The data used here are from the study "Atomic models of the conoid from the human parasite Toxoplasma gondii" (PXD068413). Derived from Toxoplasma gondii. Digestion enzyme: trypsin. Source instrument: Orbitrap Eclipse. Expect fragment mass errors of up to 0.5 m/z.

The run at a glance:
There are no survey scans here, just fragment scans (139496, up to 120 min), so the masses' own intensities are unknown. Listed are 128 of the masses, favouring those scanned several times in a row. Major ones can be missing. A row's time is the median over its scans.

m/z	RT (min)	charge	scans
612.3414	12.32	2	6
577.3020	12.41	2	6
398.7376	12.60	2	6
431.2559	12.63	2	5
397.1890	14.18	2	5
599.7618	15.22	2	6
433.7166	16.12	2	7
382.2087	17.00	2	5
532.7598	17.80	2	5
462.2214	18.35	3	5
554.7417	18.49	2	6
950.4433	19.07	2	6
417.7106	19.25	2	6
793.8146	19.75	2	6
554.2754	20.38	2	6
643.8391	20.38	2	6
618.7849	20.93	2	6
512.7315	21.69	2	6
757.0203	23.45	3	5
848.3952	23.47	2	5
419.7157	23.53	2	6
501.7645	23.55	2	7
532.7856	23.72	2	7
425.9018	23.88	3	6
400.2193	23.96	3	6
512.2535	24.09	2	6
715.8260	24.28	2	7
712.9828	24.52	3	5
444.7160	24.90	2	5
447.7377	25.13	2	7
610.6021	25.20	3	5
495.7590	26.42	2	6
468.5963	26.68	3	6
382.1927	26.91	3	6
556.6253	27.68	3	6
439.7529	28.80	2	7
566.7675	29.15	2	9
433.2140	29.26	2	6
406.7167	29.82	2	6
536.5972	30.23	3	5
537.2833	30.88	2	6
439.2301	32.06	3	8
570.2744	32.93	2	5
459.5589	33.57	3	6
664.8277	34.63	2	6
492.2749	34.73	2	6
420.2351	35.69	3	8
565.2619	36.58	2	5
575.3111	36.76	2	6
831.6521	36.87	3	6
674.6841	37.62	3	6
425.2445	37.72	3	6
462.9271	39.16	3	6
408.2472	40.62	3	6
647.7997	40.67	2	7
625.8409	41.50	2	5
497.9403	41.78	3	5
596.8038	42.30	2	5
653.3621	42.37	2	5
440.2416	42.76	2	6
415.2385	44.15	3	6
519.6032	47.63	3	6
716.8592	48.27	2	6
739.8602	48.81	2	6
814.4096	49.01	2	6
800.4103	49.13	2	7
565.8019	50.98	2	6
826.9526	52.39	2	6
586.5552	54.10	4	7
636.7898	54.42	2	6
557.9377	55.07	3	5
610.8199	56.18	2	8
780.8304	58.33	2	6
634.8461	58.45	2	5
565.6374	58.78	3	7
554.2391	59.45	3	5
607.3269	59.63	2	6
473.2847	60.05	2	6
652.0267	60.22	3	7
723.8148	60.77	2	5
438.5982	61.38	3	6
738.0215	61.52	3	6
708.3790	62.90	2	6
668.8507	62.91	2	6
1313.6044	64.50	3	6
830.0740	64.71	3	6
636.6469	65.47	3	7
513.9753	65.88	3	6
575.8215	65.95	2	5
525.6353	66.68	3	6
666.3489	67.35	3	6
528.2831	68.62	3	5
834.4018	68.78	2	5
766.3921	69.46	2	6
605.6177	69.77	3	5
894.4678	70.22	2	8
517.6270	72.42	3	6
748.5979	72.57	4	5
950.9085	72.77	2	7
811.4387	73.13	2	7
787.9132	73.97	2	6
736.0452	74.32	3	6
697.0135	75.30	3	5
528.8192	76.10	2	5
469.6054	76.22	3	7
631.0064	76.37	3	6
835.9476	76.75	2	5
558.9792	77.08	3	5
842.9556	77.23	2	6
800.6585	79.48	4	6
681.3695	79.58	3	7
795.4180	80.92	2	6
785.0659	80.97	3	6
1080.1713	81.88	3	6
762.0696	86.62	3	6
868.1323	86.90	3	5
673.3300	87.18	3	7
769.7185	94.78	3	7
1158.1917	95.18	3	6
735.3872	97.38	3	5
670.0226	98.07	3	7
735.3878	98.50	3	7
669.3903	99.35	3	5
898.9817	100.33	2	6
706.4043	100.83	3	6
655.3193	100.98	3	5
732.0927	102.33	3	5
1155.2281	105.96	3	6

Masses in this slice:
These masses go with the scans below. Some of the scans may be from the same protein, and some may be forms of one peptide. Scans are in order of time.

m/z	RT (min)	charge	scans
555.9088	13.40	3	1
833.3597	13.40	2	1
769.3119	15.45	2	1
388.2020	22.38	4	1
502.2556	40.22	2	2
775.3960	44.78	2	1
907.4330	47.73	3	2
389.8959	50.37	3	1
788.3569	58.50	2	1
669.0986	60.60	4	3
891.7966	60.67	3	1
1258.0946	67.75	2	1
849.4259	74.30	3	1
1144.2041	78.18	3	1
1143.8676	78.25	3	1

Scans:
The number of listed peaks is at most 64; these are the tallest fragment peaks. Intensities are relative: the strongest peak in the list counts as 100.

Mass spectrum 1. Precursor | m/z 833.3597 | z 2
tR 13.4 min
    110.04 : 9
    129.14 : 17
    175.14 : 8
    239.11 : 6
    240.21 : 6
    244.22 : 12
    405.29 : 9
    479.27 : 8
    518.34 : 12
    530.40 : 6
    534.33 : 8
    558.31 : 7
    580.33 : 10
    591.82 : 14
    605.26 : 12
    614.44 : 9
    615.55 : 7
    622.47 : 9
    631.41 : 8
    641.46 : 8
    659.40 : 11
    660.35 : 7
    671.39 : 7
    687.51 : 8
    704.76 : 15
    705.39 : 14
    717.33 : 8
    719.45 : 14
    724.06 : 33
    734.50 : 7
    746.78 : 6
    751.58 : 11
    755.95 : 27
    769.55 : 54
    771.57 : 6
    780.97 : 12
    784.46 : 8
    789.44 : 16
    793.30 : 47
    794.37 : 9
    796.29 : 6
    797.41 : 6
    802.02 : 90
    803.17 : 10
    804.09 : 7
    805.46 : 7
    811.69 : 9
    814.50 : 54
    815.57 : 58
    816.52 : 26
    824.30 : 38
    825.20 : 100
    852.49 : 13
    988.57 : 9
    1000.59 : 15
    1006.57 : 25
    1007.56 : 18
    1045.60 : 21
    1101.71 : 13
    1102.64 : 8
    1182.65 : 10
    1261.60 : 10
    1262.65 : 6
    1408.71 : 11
Candidate sequences:
* KEFC[Carbamidomethyl]TGEPHTSC[Carbamidomethyl]GR - high, 99%
Protein: GPI-anchored surface protein (SUS1, P90614)
Fragment assignments: y(7) = 814.50; y(13)++ = 769.55; parent-H2O++ = 824.30; y(9) = 1000.59; b(6)-H2O = 705.39; b(7) = 852.49; y(10) = 1101.71; y(12) = 1408.71; y(11) = 1261.60; y(5) = 580.33; immonium H = 110.04; y(11)-H2O++ = 622.47; b(3) = 405.29; y(4) = 479.27; y(10) 13C = 1102.64; y(6) = 717.33; y(1) = 175.14; y(11)++ = 631.41; b(2)-H2O = 240.21; y(7)-NH3 = 797.41; y(11) 13C = 1262.65; y(7)-H2O = 796.29

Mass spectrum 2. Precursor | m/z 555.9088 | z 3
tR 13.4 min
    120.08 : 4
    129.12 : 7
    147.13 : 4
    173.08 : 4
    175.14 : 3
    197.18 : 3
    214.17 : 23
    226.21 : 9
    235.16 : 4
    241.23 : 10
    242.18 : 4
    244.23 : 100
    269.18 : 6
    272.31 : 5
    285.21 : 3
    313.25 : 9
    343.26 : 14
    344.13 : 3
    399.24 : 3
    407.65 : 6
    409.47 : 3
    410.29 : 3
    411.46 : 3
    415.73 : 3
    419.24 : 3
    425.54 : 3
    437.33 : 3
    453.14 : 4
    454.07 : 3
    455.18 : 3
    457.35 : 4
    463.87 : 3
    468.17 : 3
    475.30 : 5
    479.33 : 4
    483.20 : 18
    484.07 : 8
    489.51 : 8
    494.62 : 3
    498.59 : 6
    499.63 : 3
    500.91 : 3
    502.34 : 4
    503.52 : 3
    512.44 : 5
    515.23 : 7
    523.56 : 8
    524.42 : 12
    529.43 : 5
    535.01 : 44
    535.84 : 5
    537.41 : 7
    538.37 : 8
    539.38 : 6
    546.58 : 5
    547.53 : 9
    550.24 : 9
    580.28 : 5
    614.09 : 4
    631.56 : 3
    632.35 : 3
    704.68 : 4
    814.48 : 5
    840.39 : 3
The same neutral mass as scan 1, in a different charge state and at about the same time. The peaks in common include scan 1's y(1), y(4), y(5) and y(7).
Candidate sequences:
* KEFC[Carbamidomethyl]TGEPHTSC[Carbamidomethyl]GR - high, 99%
Protein: GPI-anchored surface protein (SUS1, P90614)
Fragment assignments: b(9)-H2O++ = 535.01; y(2)-H2O = 214.17; b(2)-NH3 = 241.23; parent-H2O+++ = 550.24; y(5) = 580.28; y(7) = 814.48; immonium F = 120.08; y(4) = 479.33; y(1) = 175.14

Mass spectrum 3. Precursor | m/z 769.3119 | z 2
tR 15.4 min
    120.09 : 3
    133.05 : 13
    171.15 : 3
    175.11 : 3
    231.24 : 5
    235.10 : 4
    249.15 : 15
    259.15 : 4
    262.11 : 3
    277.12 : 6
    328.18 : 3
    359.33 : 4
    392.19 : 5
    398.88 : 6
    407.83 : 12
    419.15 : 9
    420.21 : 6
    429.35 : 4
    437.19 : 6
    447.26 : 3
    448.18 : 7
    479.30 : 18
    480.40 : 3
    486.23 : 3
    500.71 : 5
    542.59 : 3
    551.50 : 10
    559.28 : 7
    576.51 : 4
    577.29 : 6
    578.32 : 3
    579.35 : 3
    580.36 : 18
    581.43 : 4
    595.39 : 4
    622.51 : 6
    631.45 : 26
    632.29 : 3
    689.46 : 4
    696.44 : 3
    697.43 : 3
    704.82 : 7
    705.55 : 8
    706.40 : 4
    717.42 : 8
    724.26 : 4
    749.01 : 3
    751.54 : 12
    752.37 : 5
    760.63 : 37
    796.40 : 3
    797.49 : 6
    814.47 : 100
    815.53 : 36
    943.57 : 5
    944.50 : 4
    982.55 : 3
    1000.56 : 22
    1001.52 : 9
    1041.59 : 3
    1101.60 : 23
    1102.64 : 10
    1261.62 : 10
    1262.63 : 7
Against scan 2, this peptide measures about 128.10 Da lighter. Shared peaks include scan 2's y(1), y(4), y(5) and y(7).
Candidate sequences:
* EFC[Carbamidomethyl]TGEPHTSC[Carbamidomethyl]GR - high, 99%
Protein: GPI-anchored surface protein (SUS1, P90614)
Fragment assignments: y(7) = 814.47; parent-H2O++ = 760.63; y(7) 13C = 815.53; y(11)++ = 631.45; y(10) = 1101.60; y(9) = 1000.56; y(5) = 580.36; y(4) = 479.30; a(2) = 249.15; y(7)++ = 407.83; y(10) 13C = 1102.64; y(11) = 1261.62; y(10)++ = 551.50; b(3)-H2O = 419.15; y(9) 13C = 1001.52; y(6) = 717.42; y(11) 13C = 1262.63; b(3) = 437.19; y(7)-NH3 = 797.49; b(2) = 277.12; b(5)-H2O = 577.29; y(8) = 943.57; y(3) = 392.19; y(5) 13C = 581.43; b(2)-H2O = 259.15; b(6) = 724.26; y(6)++ = 359.33; b(5) = 595.39; y(4) 13C = 480.40; b(9)-H2O = 1041.59; y(1) = 175.11; y(7)-H2O = 796.40; y(9)-H2O = 982.55; immonium F = 120.09

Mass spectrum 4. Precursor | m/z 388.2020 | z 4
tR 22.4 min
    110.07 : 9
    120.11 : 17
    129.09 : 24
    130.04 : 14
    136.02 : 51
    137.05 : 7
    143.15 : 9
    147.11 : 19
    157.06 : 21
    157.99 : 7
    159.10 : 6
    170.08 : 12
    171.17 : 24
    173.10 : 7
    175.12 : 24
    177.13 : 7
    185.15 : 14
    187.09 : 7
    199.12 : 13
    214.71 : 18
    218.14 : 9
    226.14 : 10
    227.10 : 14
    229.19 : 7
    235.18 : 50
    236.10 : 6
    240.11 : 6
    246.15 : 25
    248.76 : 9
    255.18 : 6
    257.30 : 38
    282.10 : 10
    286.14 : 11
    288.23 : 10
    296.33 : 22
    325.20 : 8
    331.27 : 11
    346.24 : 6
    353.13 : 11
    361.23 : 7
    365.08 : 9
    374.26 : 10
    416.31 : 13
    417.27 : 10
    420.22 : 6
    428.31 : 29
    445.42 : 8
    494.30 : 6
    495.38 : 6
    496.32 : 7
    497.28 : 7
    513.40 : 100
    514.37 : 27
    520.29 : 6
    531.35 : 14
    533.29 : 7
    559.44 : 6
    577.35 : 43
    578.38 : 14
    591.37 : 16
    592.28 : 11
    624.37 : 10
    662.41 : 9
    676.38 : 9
Candidate sequences:
* LLVSTC[Carbamidomethyl]GVGAM[Oxidation]AAGAR - fairly high, 90%
Protein: WD domain, G-beta repeat-containing protein (TGME49_311400, S8GCI0)
Fragment assignments: y(2) = 246.15; y(1) = 175.12; y(1)-H2O = 157.06; b(2) = 227.10; a(2) = 199.12; y(3)-NH3 = 286.14; b(13)++ = 624.37; y(4) = 374.26; y(14)++ = 662.41; y(5) = 445.42; b(5)-H2O = 496.32; y(2)-NH3 = 229.19

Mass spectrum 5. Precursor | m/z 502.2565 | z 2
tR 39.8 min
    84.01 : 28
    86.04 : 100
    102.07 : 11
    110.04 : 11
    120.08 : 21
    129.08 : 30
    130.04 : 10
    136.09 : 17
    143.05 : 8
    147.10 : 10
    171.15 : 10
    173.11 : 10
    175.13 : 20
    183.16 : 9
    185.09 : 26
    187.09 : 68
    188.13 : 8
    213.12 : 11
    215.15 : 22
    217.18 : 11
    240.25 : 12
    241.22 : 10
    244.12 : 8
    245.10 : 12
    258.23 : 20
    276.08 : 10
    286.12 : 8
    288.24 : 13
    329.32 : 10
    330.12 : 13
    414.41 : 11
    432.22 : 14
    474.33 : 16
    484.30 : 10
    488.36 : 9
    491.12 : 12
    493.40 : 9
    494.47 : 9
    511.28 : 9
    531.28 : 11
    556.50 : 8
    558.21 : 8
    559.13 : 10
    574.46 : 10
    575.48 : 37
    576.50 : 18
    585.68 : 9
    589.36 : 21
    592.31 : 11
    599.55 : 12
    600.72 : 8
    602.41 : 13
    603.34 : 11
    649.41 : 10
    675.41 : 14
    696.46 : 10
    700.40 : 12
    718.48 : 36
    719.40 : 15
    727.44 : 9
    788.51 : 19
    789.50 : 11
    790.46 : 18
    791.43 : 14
Candidate sequences: unidentified

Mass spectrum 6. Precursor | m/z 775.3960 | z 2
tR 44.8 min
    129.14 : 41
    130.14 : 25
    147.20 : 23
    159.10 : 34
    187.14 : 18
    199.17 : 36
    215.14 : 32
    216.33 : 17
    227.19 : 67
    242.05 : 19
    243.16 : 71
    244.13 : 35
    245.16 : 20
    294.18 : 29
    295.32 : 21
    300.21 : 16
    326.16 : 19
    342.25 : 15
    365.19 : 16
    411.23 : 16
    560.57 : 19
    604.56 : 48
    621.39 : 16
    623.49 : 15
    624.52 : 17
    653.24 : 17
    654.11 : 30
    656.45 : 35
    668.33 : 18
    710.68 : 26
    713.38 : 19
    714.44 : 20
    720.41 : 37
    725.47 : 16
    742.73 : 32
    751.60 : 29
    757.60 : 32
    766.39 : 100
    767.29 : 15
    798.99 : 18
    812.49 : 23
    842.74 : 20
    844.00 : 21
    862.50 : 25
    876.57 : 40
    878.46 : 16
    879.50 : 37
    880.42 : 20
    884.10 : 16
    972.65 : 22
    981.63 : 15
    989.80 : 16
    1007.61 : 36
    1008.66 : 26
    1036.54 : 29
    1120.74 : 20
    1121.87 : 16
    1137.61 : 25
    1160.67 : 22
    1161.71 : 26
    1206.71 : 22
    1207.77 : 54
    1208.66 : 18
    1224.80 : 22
Candidate sequences:
* LLVSTC[Carbamidomethyl]GVGAM[Oxidation]AAGAR - fairly high, 90%
Protein: WD domain, G-beta repeat-containing protein (TGME49_311400, S8GCI0)
Fragment assignments: parent-H2O++ = 766.39; b(2) = 227.19; y(10) = 876.57; y(8) = 720.41; a(2) = 199.17; b(6)-H2O = 656.45; y(11) = 1036.54; y(12) = 1137.61; b(8)-H2O = 812.49; y(13) = 1224.80; b(3) = 326.16; b(7)-H2O = 713.38

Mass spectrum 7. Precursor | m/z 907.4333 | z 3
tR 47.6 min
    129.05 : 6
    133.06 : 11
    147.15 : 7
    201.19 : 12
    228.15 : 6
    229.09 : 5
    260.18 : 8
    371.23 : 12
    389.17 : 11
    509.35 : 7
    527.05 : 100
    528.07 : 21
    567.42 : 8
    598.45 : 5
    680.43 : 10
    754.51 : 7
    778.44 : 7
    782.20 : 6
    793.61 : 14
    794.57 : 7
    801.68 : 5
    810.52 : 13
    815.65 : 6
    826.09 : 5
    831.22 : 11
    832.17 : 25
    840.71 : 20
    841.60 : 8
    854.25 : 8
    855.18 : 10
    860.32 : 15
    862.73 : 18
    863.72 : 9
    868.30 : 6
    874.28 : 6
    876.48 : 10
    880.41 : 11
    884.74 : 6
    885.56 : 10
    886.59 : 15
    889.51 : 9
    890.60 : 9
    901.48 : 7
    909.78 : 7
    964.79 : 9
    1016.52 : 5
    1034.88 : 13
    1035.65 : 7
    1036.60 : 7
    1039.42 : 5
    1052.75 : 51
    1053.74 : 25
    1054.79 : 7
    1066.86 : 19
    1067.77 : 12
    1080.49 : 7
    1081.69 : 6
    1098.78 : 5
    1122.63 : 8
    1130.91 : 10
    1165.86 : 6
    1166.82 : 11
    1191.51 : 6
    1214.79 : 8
Candidate sequences:
* EVC[Carbamidomethyl]AQGM[Oxidation]SANAC[Carbamidomethyl]EKDPRPLSEILK via the M+1 peak - fairly high, 85%
Protein: GPI-anchored surface protein (SUS1, P90614)
Fragment assignments: y(9)++ = 527.05; y(9) = 1052.75; y(9) 13C = 1053.74; y(19)++ = 1066.86; a(2) = 201.19; b(3)-H2O = 371.23; b(3) = 389.17; y(22)+++ = 831.22; y(15)-H2O++ = 876.48; y(15)++ = 885.56; y(20)++ = 1130.91; y(17)++ = 964.79; y(2) = 260.18; y(1) = 147.15; y(1)-H2O = 129.05

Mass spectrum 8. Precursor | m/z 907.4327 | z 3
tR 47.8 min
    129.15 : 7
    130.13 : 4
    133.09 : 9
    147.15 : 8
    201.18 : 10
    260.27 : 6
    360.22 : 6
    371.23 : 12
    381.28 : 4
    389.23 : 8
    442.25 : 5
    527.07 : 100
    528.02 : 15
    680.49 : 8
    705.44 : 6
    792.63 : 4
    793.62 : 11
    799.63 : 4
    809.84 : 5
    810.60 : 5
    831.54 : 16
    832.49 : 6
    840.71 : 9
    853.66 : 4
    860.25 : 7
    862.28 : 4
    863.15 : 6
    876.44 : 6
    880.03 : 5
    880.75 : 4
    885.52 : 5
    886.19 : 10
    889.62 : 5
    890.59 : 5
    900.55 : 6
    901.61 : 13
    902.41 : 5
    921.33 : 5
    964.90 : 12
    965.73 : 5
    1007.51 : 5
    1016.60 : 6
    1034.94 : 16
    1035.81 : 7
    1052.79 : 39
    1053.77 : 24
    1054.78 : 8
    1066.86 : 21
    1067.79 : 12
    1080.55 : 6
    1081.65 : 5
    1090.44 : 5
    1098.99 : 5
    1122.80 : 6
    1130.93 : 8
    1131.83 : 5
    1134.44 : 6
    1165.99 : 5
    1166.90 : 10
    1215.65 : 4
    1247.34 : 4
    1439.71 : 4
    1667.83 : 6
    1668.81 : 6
Candidate sequences:
* EVC[Carbamidomethyl]AQGM[Oxidation]SANAC[Carbamidomethyl]EKDPRPLSEILK via the M+1 peak - medium, 80%
* EVC[Carbamidomethyl]AQGM[Oxidation]SAN[Deamidated]AC[Carbamidomethyl]EKDPRPLSEILK - very low, 5%
The 1 Da shift has two readings: isotope or deamidation.
Protein: GPI-anchored surface protein (SUS1, P90614)
Fragment assignments (first sequence): y(9)++ = 527.07; y(9) = 1052.79; y(9) 13C = 1053.77; y(19)++ = 1066.86; y(22)+++ = 831.54; b(3)-H2O = 371.23; y(17)++ = 964.90; a(2) = 201.18; y(1) = 147.15; b(3) = 389.23; y(20)++ = 1130.93; y(1)-H2O = 129.15; b(15) = 1667.83; y(2) = 260.27; b(15) 13C = 1668.81; y(16)++ = 921.33; y(15)++ = 885.52; b(4)-H2O = 442.25; y(7) = 799.63; b(8)-NH3 = 862.28

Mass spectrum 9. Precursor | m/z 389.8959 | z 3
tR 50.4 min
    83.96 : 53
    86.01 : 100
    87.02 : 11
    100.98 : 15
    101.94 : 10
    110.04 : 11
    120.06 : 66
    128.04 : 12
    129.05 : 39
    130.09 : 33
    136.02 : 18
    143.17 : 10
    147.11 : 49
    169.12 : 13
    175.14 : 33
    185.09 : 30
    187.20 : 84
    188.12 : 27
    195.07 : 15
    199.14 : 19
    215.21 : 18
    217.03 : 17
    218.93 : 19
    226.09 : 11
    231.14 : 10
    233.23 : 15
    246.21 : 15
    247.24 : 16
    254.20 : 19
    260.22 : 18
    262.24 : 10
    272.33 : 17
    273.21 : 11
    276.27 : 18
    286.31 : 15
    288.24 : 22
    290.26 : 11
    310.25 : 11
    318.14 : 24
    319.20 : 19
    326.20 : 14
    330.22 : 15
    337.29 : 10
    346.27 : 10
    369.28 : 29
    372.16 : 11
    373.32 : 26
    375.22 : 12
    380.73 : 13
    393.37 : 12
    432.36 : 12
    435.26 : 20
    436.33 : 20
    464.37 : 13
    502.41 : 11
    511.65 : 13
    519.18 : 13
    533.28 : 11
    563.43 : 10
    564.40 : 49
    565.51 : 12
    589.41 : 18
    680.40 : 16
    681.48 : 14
Candidate sequences:
* DPRPLSEILK - high, 99%
Protein: GPI-anchored surface protein (SUS1, P90614)
Fragment assignments: immonium L/I = 86.01; y(3)++ = 187.20; y(1) = 147.11; y(1)-H2O = 129.05; a(2) or b(3)++ = 185.09; b(3) = 369.28; y(3) = 373.32; y(5) = 589.41; y(2) = 260.22; b(2)-H2O = 195.07; y(4) or b(9)-H2O++ = 502.41; b(5)++ = 290.26

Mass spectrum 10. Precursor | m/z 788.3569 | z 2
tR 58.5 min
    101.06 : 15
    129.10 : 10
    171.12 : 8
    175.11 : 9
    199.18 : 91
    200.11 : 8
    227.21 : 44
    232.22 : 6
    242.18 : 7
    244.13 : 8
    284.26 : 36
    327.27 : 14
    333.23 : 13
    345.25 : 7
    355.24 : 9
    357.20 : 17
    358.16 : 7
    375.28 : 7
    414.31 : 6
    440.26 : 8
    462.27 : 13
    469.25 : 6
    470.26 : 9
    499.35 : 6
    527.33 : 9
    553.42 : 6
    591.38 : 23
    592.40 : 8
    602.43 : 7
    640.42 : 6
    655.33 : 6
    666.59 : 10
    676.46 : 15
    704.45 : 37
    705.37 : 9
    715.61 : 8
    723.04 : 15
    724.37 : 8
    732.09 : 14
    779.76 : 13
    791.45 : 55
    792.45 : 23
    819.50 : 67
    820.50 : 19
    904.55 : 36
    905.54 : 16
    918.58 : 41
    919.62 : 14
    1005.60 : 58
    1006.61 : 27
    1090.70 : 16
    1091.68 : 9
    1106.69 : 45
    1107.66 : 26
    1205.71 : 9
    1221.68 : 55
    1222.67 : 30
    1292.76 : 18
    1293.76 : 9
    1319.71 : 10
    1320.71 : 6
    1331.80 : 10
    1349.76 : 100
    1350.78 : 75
Candidate sequences:
* GAQNDWLN[Deamidated]GEDLSR - fairly high, 90%
Protein: GPI-anchored surface protein (SUS1, P90614)
Fragment assignments: y(7) = 791.45; y(8) = 904.55; y(7) 13C = 792.45; y(3)-H2O = 357.20; y(9) = 1090.70; y(8) 13C = 905.54; a(2) = 101.06; y(6) = 676.46; parent-H2O++ = 779.76; b(2) = 129.10; y(11) = 1319.71; y(10) = 1205.71; y(9) 13C = 1091.68; y(1) = 175.11; y(2)-H2O = 244.13; y(12)++ = 724.37; y(12)-H2O++ = 715.61; y(3) = 375.28; y(5)-NH3 = 602.43; y(11) 13C = 1320.71; b(5)-NH3 = 469.25; b(6)-NH3 = 655.33

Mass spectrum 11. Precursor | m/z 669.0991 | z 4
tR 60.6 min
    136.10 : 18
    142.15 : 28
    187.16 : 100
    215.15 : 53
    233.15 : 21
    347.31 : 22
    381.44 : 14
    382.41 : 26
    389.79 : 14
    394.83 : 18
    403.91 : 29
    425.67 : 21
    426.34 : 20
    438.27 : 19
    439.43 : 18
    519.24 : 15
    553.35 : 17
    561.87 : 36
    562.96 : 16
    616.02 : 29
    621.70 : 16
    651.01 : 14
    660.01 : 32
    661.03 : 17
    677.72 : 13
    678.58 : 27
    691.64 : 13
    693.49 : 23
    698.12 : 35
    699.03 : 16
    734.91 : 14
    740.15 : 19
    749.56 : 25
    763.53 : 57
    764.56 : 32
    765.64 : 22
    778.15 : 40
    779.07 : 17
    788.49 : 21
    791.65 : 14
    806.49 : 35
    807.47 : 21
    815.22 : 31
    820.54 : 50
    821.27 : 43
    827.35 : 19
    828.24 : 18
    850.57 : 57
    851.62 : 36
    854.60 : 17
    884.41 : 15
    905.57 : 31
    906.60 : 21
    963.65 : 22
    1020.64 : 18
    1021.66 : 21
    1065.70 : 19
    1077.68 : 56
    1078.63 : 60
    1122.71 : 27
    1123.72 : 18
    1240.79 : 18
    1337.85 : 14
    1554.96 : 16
Candidate sequences:
* ITPATNHATIVC[Carbamidomethyl]GPYGGISPLDYKK - high, 99%
Protein: GPI-anchored surface protein (SUS1, P90614)
Fragment assignments: a(2) = 187.16; y(7) = 850.57; y(6) = 763.53; y(10) = 1077.68; b(2) = 215.15; y(23)+++ = 820.54; y(14)++ = 778.15; y(7) 13C = 851.62; b(8) = 806.49; y(13)++ = 698.12; y(6) 13C = 764.56; b(13)-H2O++ = 660.01; b(8)++ = 403.91; y(6)++ = 382.41; y(8) = 963.65; b(8) 13C = 807.47; b(8)-H2O = 788.49; y(3) = 438.27; y(15)++ or b(16)++ = 827.35; immonium Y = 136.10; y(11) = 1240.79; y(9) or b(10) = 1020.64; y(4) = 553.35; y(14) = 1554.96; y(14)+++ = 519.24; y(16)++ = 884.41; y(12) = 1337.85

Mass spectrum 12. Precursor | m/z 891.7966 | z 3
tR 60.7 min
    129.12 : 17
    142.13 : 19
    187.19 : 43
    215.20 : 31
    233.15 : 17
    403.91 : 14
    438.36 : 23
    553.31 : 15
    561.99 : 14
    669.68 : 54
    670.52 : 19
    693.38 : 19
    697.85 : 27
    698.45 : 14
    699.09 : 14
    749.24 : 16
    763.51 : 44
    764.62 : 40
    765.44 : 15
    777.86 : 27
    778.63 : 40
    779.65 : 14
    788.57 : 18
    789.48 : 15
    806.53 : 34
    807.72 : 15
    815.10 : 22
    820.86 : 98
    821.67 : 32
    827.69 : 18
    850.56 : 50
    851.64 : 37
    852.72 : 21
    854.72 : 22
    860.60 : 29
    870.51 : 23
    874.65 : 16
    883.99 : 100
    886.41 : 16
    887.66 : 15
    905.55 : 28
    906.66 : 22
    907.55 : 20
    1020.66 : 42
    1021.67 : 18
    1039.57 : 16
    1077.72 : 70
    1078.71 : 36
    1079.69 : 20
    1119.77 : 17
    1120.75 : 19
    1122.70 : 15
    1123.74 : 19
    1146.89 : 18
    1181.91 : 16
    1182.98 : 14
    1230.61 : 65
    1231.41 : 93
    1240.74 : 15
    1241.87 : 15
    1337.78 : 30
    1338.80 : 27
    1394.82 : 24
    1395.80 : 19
The same neutral mass as scan 11, at another charge and at about the same time. The peaks in common include scan 11's y(7), y(10), y(11), y(12), y(13)++, y(14)++, y(16)++ and y(23)+++.
Candidate sequences:
* ITPATNHATIVC[Carbamidomethyl]GPYGGISPLDYKK - high, 99%
Protein: GPI-anchored surface protein (SUS1, P90614)
Fragment assignments: y(16)++ = 883.99; y(23)+++ = 820.86; y(10) = 1077.72; y(23)++ = 1230.61; y(12)++ = 669.68; y(7) = 850.56; y(6) = 763.51; a(2) = 187.19; y(9) or b(10) = 1020.66; y(10) 13C = 1078.71; b(8) = 806.53; b(2) = 215.20; y(12) = 1337.78; y(12) 13C = 1338.80; y(14)++ = 777.86; y(13)++ = 697.85; y(13) = 1394.82; y(3) = 438.36; y(13) 13C = 1395.80; y(15)++ or b(16)++ = 827.69; b(11) = 1119.77; y(22)++ = 1181.91; y(4) = 553.31; b(8) 13C = 807.72; y(11) = 1240.74; b(8)++ = 403.91

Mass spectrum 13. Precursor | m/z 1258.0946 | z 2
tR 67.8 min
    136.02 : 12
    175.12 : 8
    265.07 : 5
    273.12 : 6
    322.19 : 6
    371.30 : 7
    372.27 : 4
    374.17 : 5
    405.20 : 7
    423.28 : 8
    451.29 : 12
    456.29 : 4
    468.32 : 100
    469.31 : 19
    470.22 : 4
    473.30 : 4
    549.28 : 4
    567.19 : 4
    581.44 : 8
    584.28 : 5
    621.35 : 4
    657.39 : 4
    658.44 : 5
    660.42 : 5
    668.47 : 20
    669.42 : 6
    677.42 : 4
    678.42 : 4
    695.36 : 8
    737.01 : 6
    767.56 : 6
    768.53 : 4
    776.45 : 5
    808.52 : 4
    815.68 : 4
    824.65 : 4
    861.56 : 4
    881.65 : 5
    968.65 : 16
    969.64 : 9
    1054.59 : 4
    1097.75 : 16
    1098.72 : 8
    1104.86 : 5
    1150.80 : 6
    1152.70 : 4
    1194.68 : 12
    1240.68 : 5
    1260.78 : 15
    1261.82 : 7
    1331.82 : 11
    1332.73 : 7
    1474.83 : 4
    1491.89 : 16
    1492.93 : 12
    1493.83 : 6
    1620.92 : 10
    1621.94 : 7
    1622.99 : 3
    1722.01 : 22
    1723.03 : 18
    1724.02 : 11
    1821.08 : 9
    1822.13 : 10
Candidate sequences:
* SAYTSGQVTEC[Carbamidomethyl]AYESNVSLPPVR - high, 99%
Protein: GPI-anchored surface protein (SUS1, P90614)
Fragment assignments: y(4) = 468.32; y(15) = 1722.01; y(6) = 668.47; y(4) 13C = 469.31; y(15) 13C = 1723.03; y(13) = 1491.89; y(10) or y(20)++ = 1097.75; y(9) = 968.65; y(11) = 1260.78; immonium Y = 136.02; y(13) 13C = 1492.93; y(4)-NH3 = 451.29; y(12) = 1331.82; y(16) 13C = 1822.13; y(14) = 1620.92; y(9) 13C = 969.64; y(16) = 1821.08; y(5) = 581.44; b(7) = 695.36; y(1) = 175.12; b(4) = 423.28; y(12) 13C = 1332.73; y(14) 13C = 1621.94; y(3) = 371.30; y(11) 13C = 1261.82; b(4)-H2O = 405.20; y(7) = 767.56; y(6) 13C = 669.42; b(3) = 322.19; b(8)-H2O = 776.45; y(8) = 881.65; b(7)-H2O = 677.42; b(6) = 567.19; y(13)-NH3 = 1474.83; y(15)++ = 861.56; b(6)-H2O = 549.28; y(7) 13C = 768.53

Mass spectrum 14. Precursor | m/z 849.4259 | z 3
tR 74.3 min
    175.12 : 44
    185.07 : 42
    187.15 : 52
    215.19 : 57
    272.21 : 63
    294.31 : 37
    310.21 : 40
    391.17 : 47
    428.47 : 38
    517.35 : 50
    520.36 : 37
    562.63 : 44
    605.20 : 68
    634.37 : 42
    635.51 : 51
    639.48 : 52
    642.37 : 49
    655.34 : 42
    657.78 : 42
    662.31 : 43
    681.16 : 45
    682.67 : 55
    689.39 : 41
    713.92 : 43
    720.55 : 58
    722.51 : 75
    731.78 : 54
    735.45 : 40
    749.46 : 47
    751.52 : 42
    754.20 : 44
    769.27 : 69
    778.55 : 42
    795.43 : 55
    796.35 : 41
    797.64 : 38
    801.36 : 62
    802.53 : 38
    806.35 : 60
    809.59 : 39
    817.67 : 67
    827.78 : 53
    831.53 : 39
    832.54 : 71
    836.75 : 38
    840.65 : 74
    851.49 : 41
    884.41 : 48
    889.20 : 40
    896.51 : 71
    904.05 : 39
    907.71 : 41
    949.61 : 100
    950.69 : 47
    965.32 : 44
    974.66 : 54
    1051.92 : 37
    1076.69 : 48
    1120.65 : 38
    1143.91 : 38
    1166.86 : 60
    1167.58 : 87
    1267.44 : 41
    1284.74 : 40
Candidate sequences: unidentified

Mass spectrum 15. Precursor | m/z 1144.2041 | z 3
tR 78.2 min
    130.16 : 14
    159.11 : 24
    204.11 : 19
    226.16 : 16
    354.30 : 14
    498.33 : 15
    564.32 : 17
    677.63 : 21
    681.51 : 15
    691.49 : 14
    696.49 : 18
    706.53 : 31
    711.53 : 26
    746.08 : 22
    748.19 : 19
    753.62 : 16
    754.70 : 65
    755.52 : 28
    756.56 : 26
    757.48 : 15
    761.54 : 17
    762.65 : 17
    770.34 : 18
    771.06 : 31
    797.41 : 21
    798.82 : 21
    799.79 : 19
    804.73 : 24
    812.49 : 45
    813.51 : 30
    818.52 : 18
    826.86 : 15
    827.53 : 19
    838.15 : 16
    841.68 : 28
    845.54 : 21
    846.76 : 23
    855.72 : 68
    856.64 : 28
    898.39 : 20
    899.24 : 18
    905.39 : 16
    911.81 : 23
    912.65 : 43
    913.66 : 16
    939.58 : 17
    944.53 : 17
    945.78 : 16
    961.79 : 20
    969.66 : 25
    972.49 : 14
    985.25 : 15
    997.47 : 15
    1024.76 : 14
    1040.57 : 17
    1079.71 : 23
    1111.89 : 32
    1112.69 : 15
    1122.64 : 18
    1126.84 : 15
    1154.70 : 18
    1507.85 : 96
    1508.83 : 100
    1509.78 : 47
Candidate sequences:
* VTC[Carbamidomethyl]HPEKGDVDDWIGLVPQQNEVTFAC[Carbamidomethyl]EGK via the M+2 peak - fairly high, 90%
Protein: GPI-anchored surface protein (SUS1, P90614)
Fragment assignments: y(13) 13C = 1508.83; y(13) = 1507.85; b(15)++ = 855.72; y(13)++ = 754.70; y(7) = 812.49; y(7) 13C = 813.51; y(6) = 711.53; immonium W = 159.11; y(8) or b(16)++ = 911.81; b(15)-H2O++ = 846.76; b(12)++ = 677.63; b(21)+++ = 797.41; b(17)++ = 961.79; y(2) = 204.11; y(10) = 1154.70; a(6) = 696.49; y(9) = 1040.57; y(5) = 564.32; b(4) = 498.33; b(9) = 1024.76; y(1)-NH3 = 130.16

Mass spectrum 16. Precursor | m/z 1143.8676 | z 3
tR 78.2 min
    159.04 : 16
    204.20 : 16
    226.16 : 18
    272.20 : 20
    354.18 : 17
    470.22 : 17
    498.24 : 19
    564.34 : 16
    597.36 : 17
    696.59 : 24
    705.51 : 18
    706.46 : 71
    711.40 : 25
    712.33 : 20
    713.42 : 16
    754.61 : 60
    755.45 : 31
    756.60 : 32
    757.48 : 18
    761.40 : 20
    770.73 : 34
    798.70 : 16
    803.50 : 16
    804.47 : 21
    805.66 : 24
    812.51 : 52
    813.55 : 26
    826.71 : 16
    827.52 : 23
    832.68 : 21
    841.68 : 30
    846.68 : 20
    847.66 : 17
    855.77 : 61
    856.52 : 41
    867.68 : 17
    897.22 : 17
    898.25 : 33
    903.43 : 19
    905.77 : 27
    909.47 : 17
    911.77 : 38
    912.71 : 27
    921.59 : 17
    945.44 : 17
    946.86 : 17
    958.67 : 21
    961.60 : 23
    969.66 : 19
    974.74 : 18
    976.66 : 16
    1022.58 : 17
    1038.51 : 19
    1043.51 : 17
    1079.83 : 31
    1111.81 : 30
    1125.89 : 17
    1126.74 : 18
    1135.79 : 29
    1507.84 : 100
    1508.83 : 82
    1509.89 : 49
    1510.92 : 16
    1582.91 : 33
Candidate sequences:
* VTC[Carbamidomethyl]HPEKGDVDDWIGLVPQQNEVTFAC[Carbamidomethyl]EGK via the M+1 peak - fairly high, 85%
Protein: GPI-anchored surface protein (SUS1, P90614)
Fragment assignments: y(13) = 1507.84; y(13) 13C = 1508.83; b(15)++ = 855.77; y(13)++ = 754.61; y(7) = 812.51; y(8) or b(16)++ = 911.77; b(13)++ = 770.73; y(7) 13C = 813.55; y(6) = 711.40; b(17)++ = 961.60; b(15)-H2O++ = 846.68; b(4) = 498.24; y(18)++ = 1038.51; y(9)-H2O = 1022.58; b(8) = 909.47; immonium W = 159.04; y(5) = 564.34; y(2) = 204.20

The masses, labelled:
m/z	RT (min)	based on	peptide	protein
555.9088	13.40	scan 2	KEFC[Carbamidomethyl]TGEPHTSC[Carbamidomethyl]GR	SUS1
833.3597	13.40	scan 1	KEFC[Carbamidomethyl]TGEPHTSC[Carbamidomethyl]GR	SUS1
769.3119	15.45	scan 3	EFC[Carbamidomethyl]TGEPHTSC[Carbamidomethyl]GR	SUS1
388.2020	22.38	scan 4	LLVSTC[Carbamidomethyl]GVGAM[Oxidation]AAGAR	WD domain, G-beta repeat-containing protein (S8GCI0)
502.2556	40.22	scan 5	unknown	-
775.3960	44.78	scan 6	LLVSTC[Carbamidomethyl]GVGAM[Oxidation]AAGAR	WD domain, G-beta repeat-containing protein (S8GCI0)
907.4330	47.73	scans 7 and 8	EVC[Carbamidomethyl]AQGM[Oxidation]SANAC[Carbamidomethyl]EKDPRPLSEILK via the M+1 peak	SUS1
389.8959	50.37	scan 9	DPRPLSEILK	SUS1
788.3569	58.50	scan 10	GAQNDWLN[Deamidated]GEDLSR	SUS1
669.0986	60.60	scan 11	ITPATNHATIVC[Carbamidomethyl]GPYGGISPLDYKK	SUS1
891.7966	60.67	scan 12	ITPATNHATIVC[Carbamidomethyl]GPYGGISPLDYKK	SUS1
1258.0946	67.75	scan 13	SAYTSGQVTEC[Carbamidomethyl]AYESNVSLPPVR	SUS1
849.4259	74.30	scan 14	unknown	-
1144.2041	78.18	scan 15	VTC[Carbamidomethyl]HPEKGDVDDWIGLVPQQNEVTFAC[Carbamidomethyl]EGK via the M+2 peak	SUS1
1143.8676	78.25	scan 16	VTC[Carbamidomethyl]HPEKGDVDDWIGLVPQQNEVTFAC[Carbamidomethyl]EGK via the M+1 peak	SUS1

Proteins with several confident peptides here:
- Scans 1, 2, 3, 7, 8, 9, 10, 11, 12, 13, 15 and 16: 8 peptides of GPI-anchored surface protein (SUS1, P90614). These scans cover residues 63-92, 108-145 and 184-244 of its 420 residues.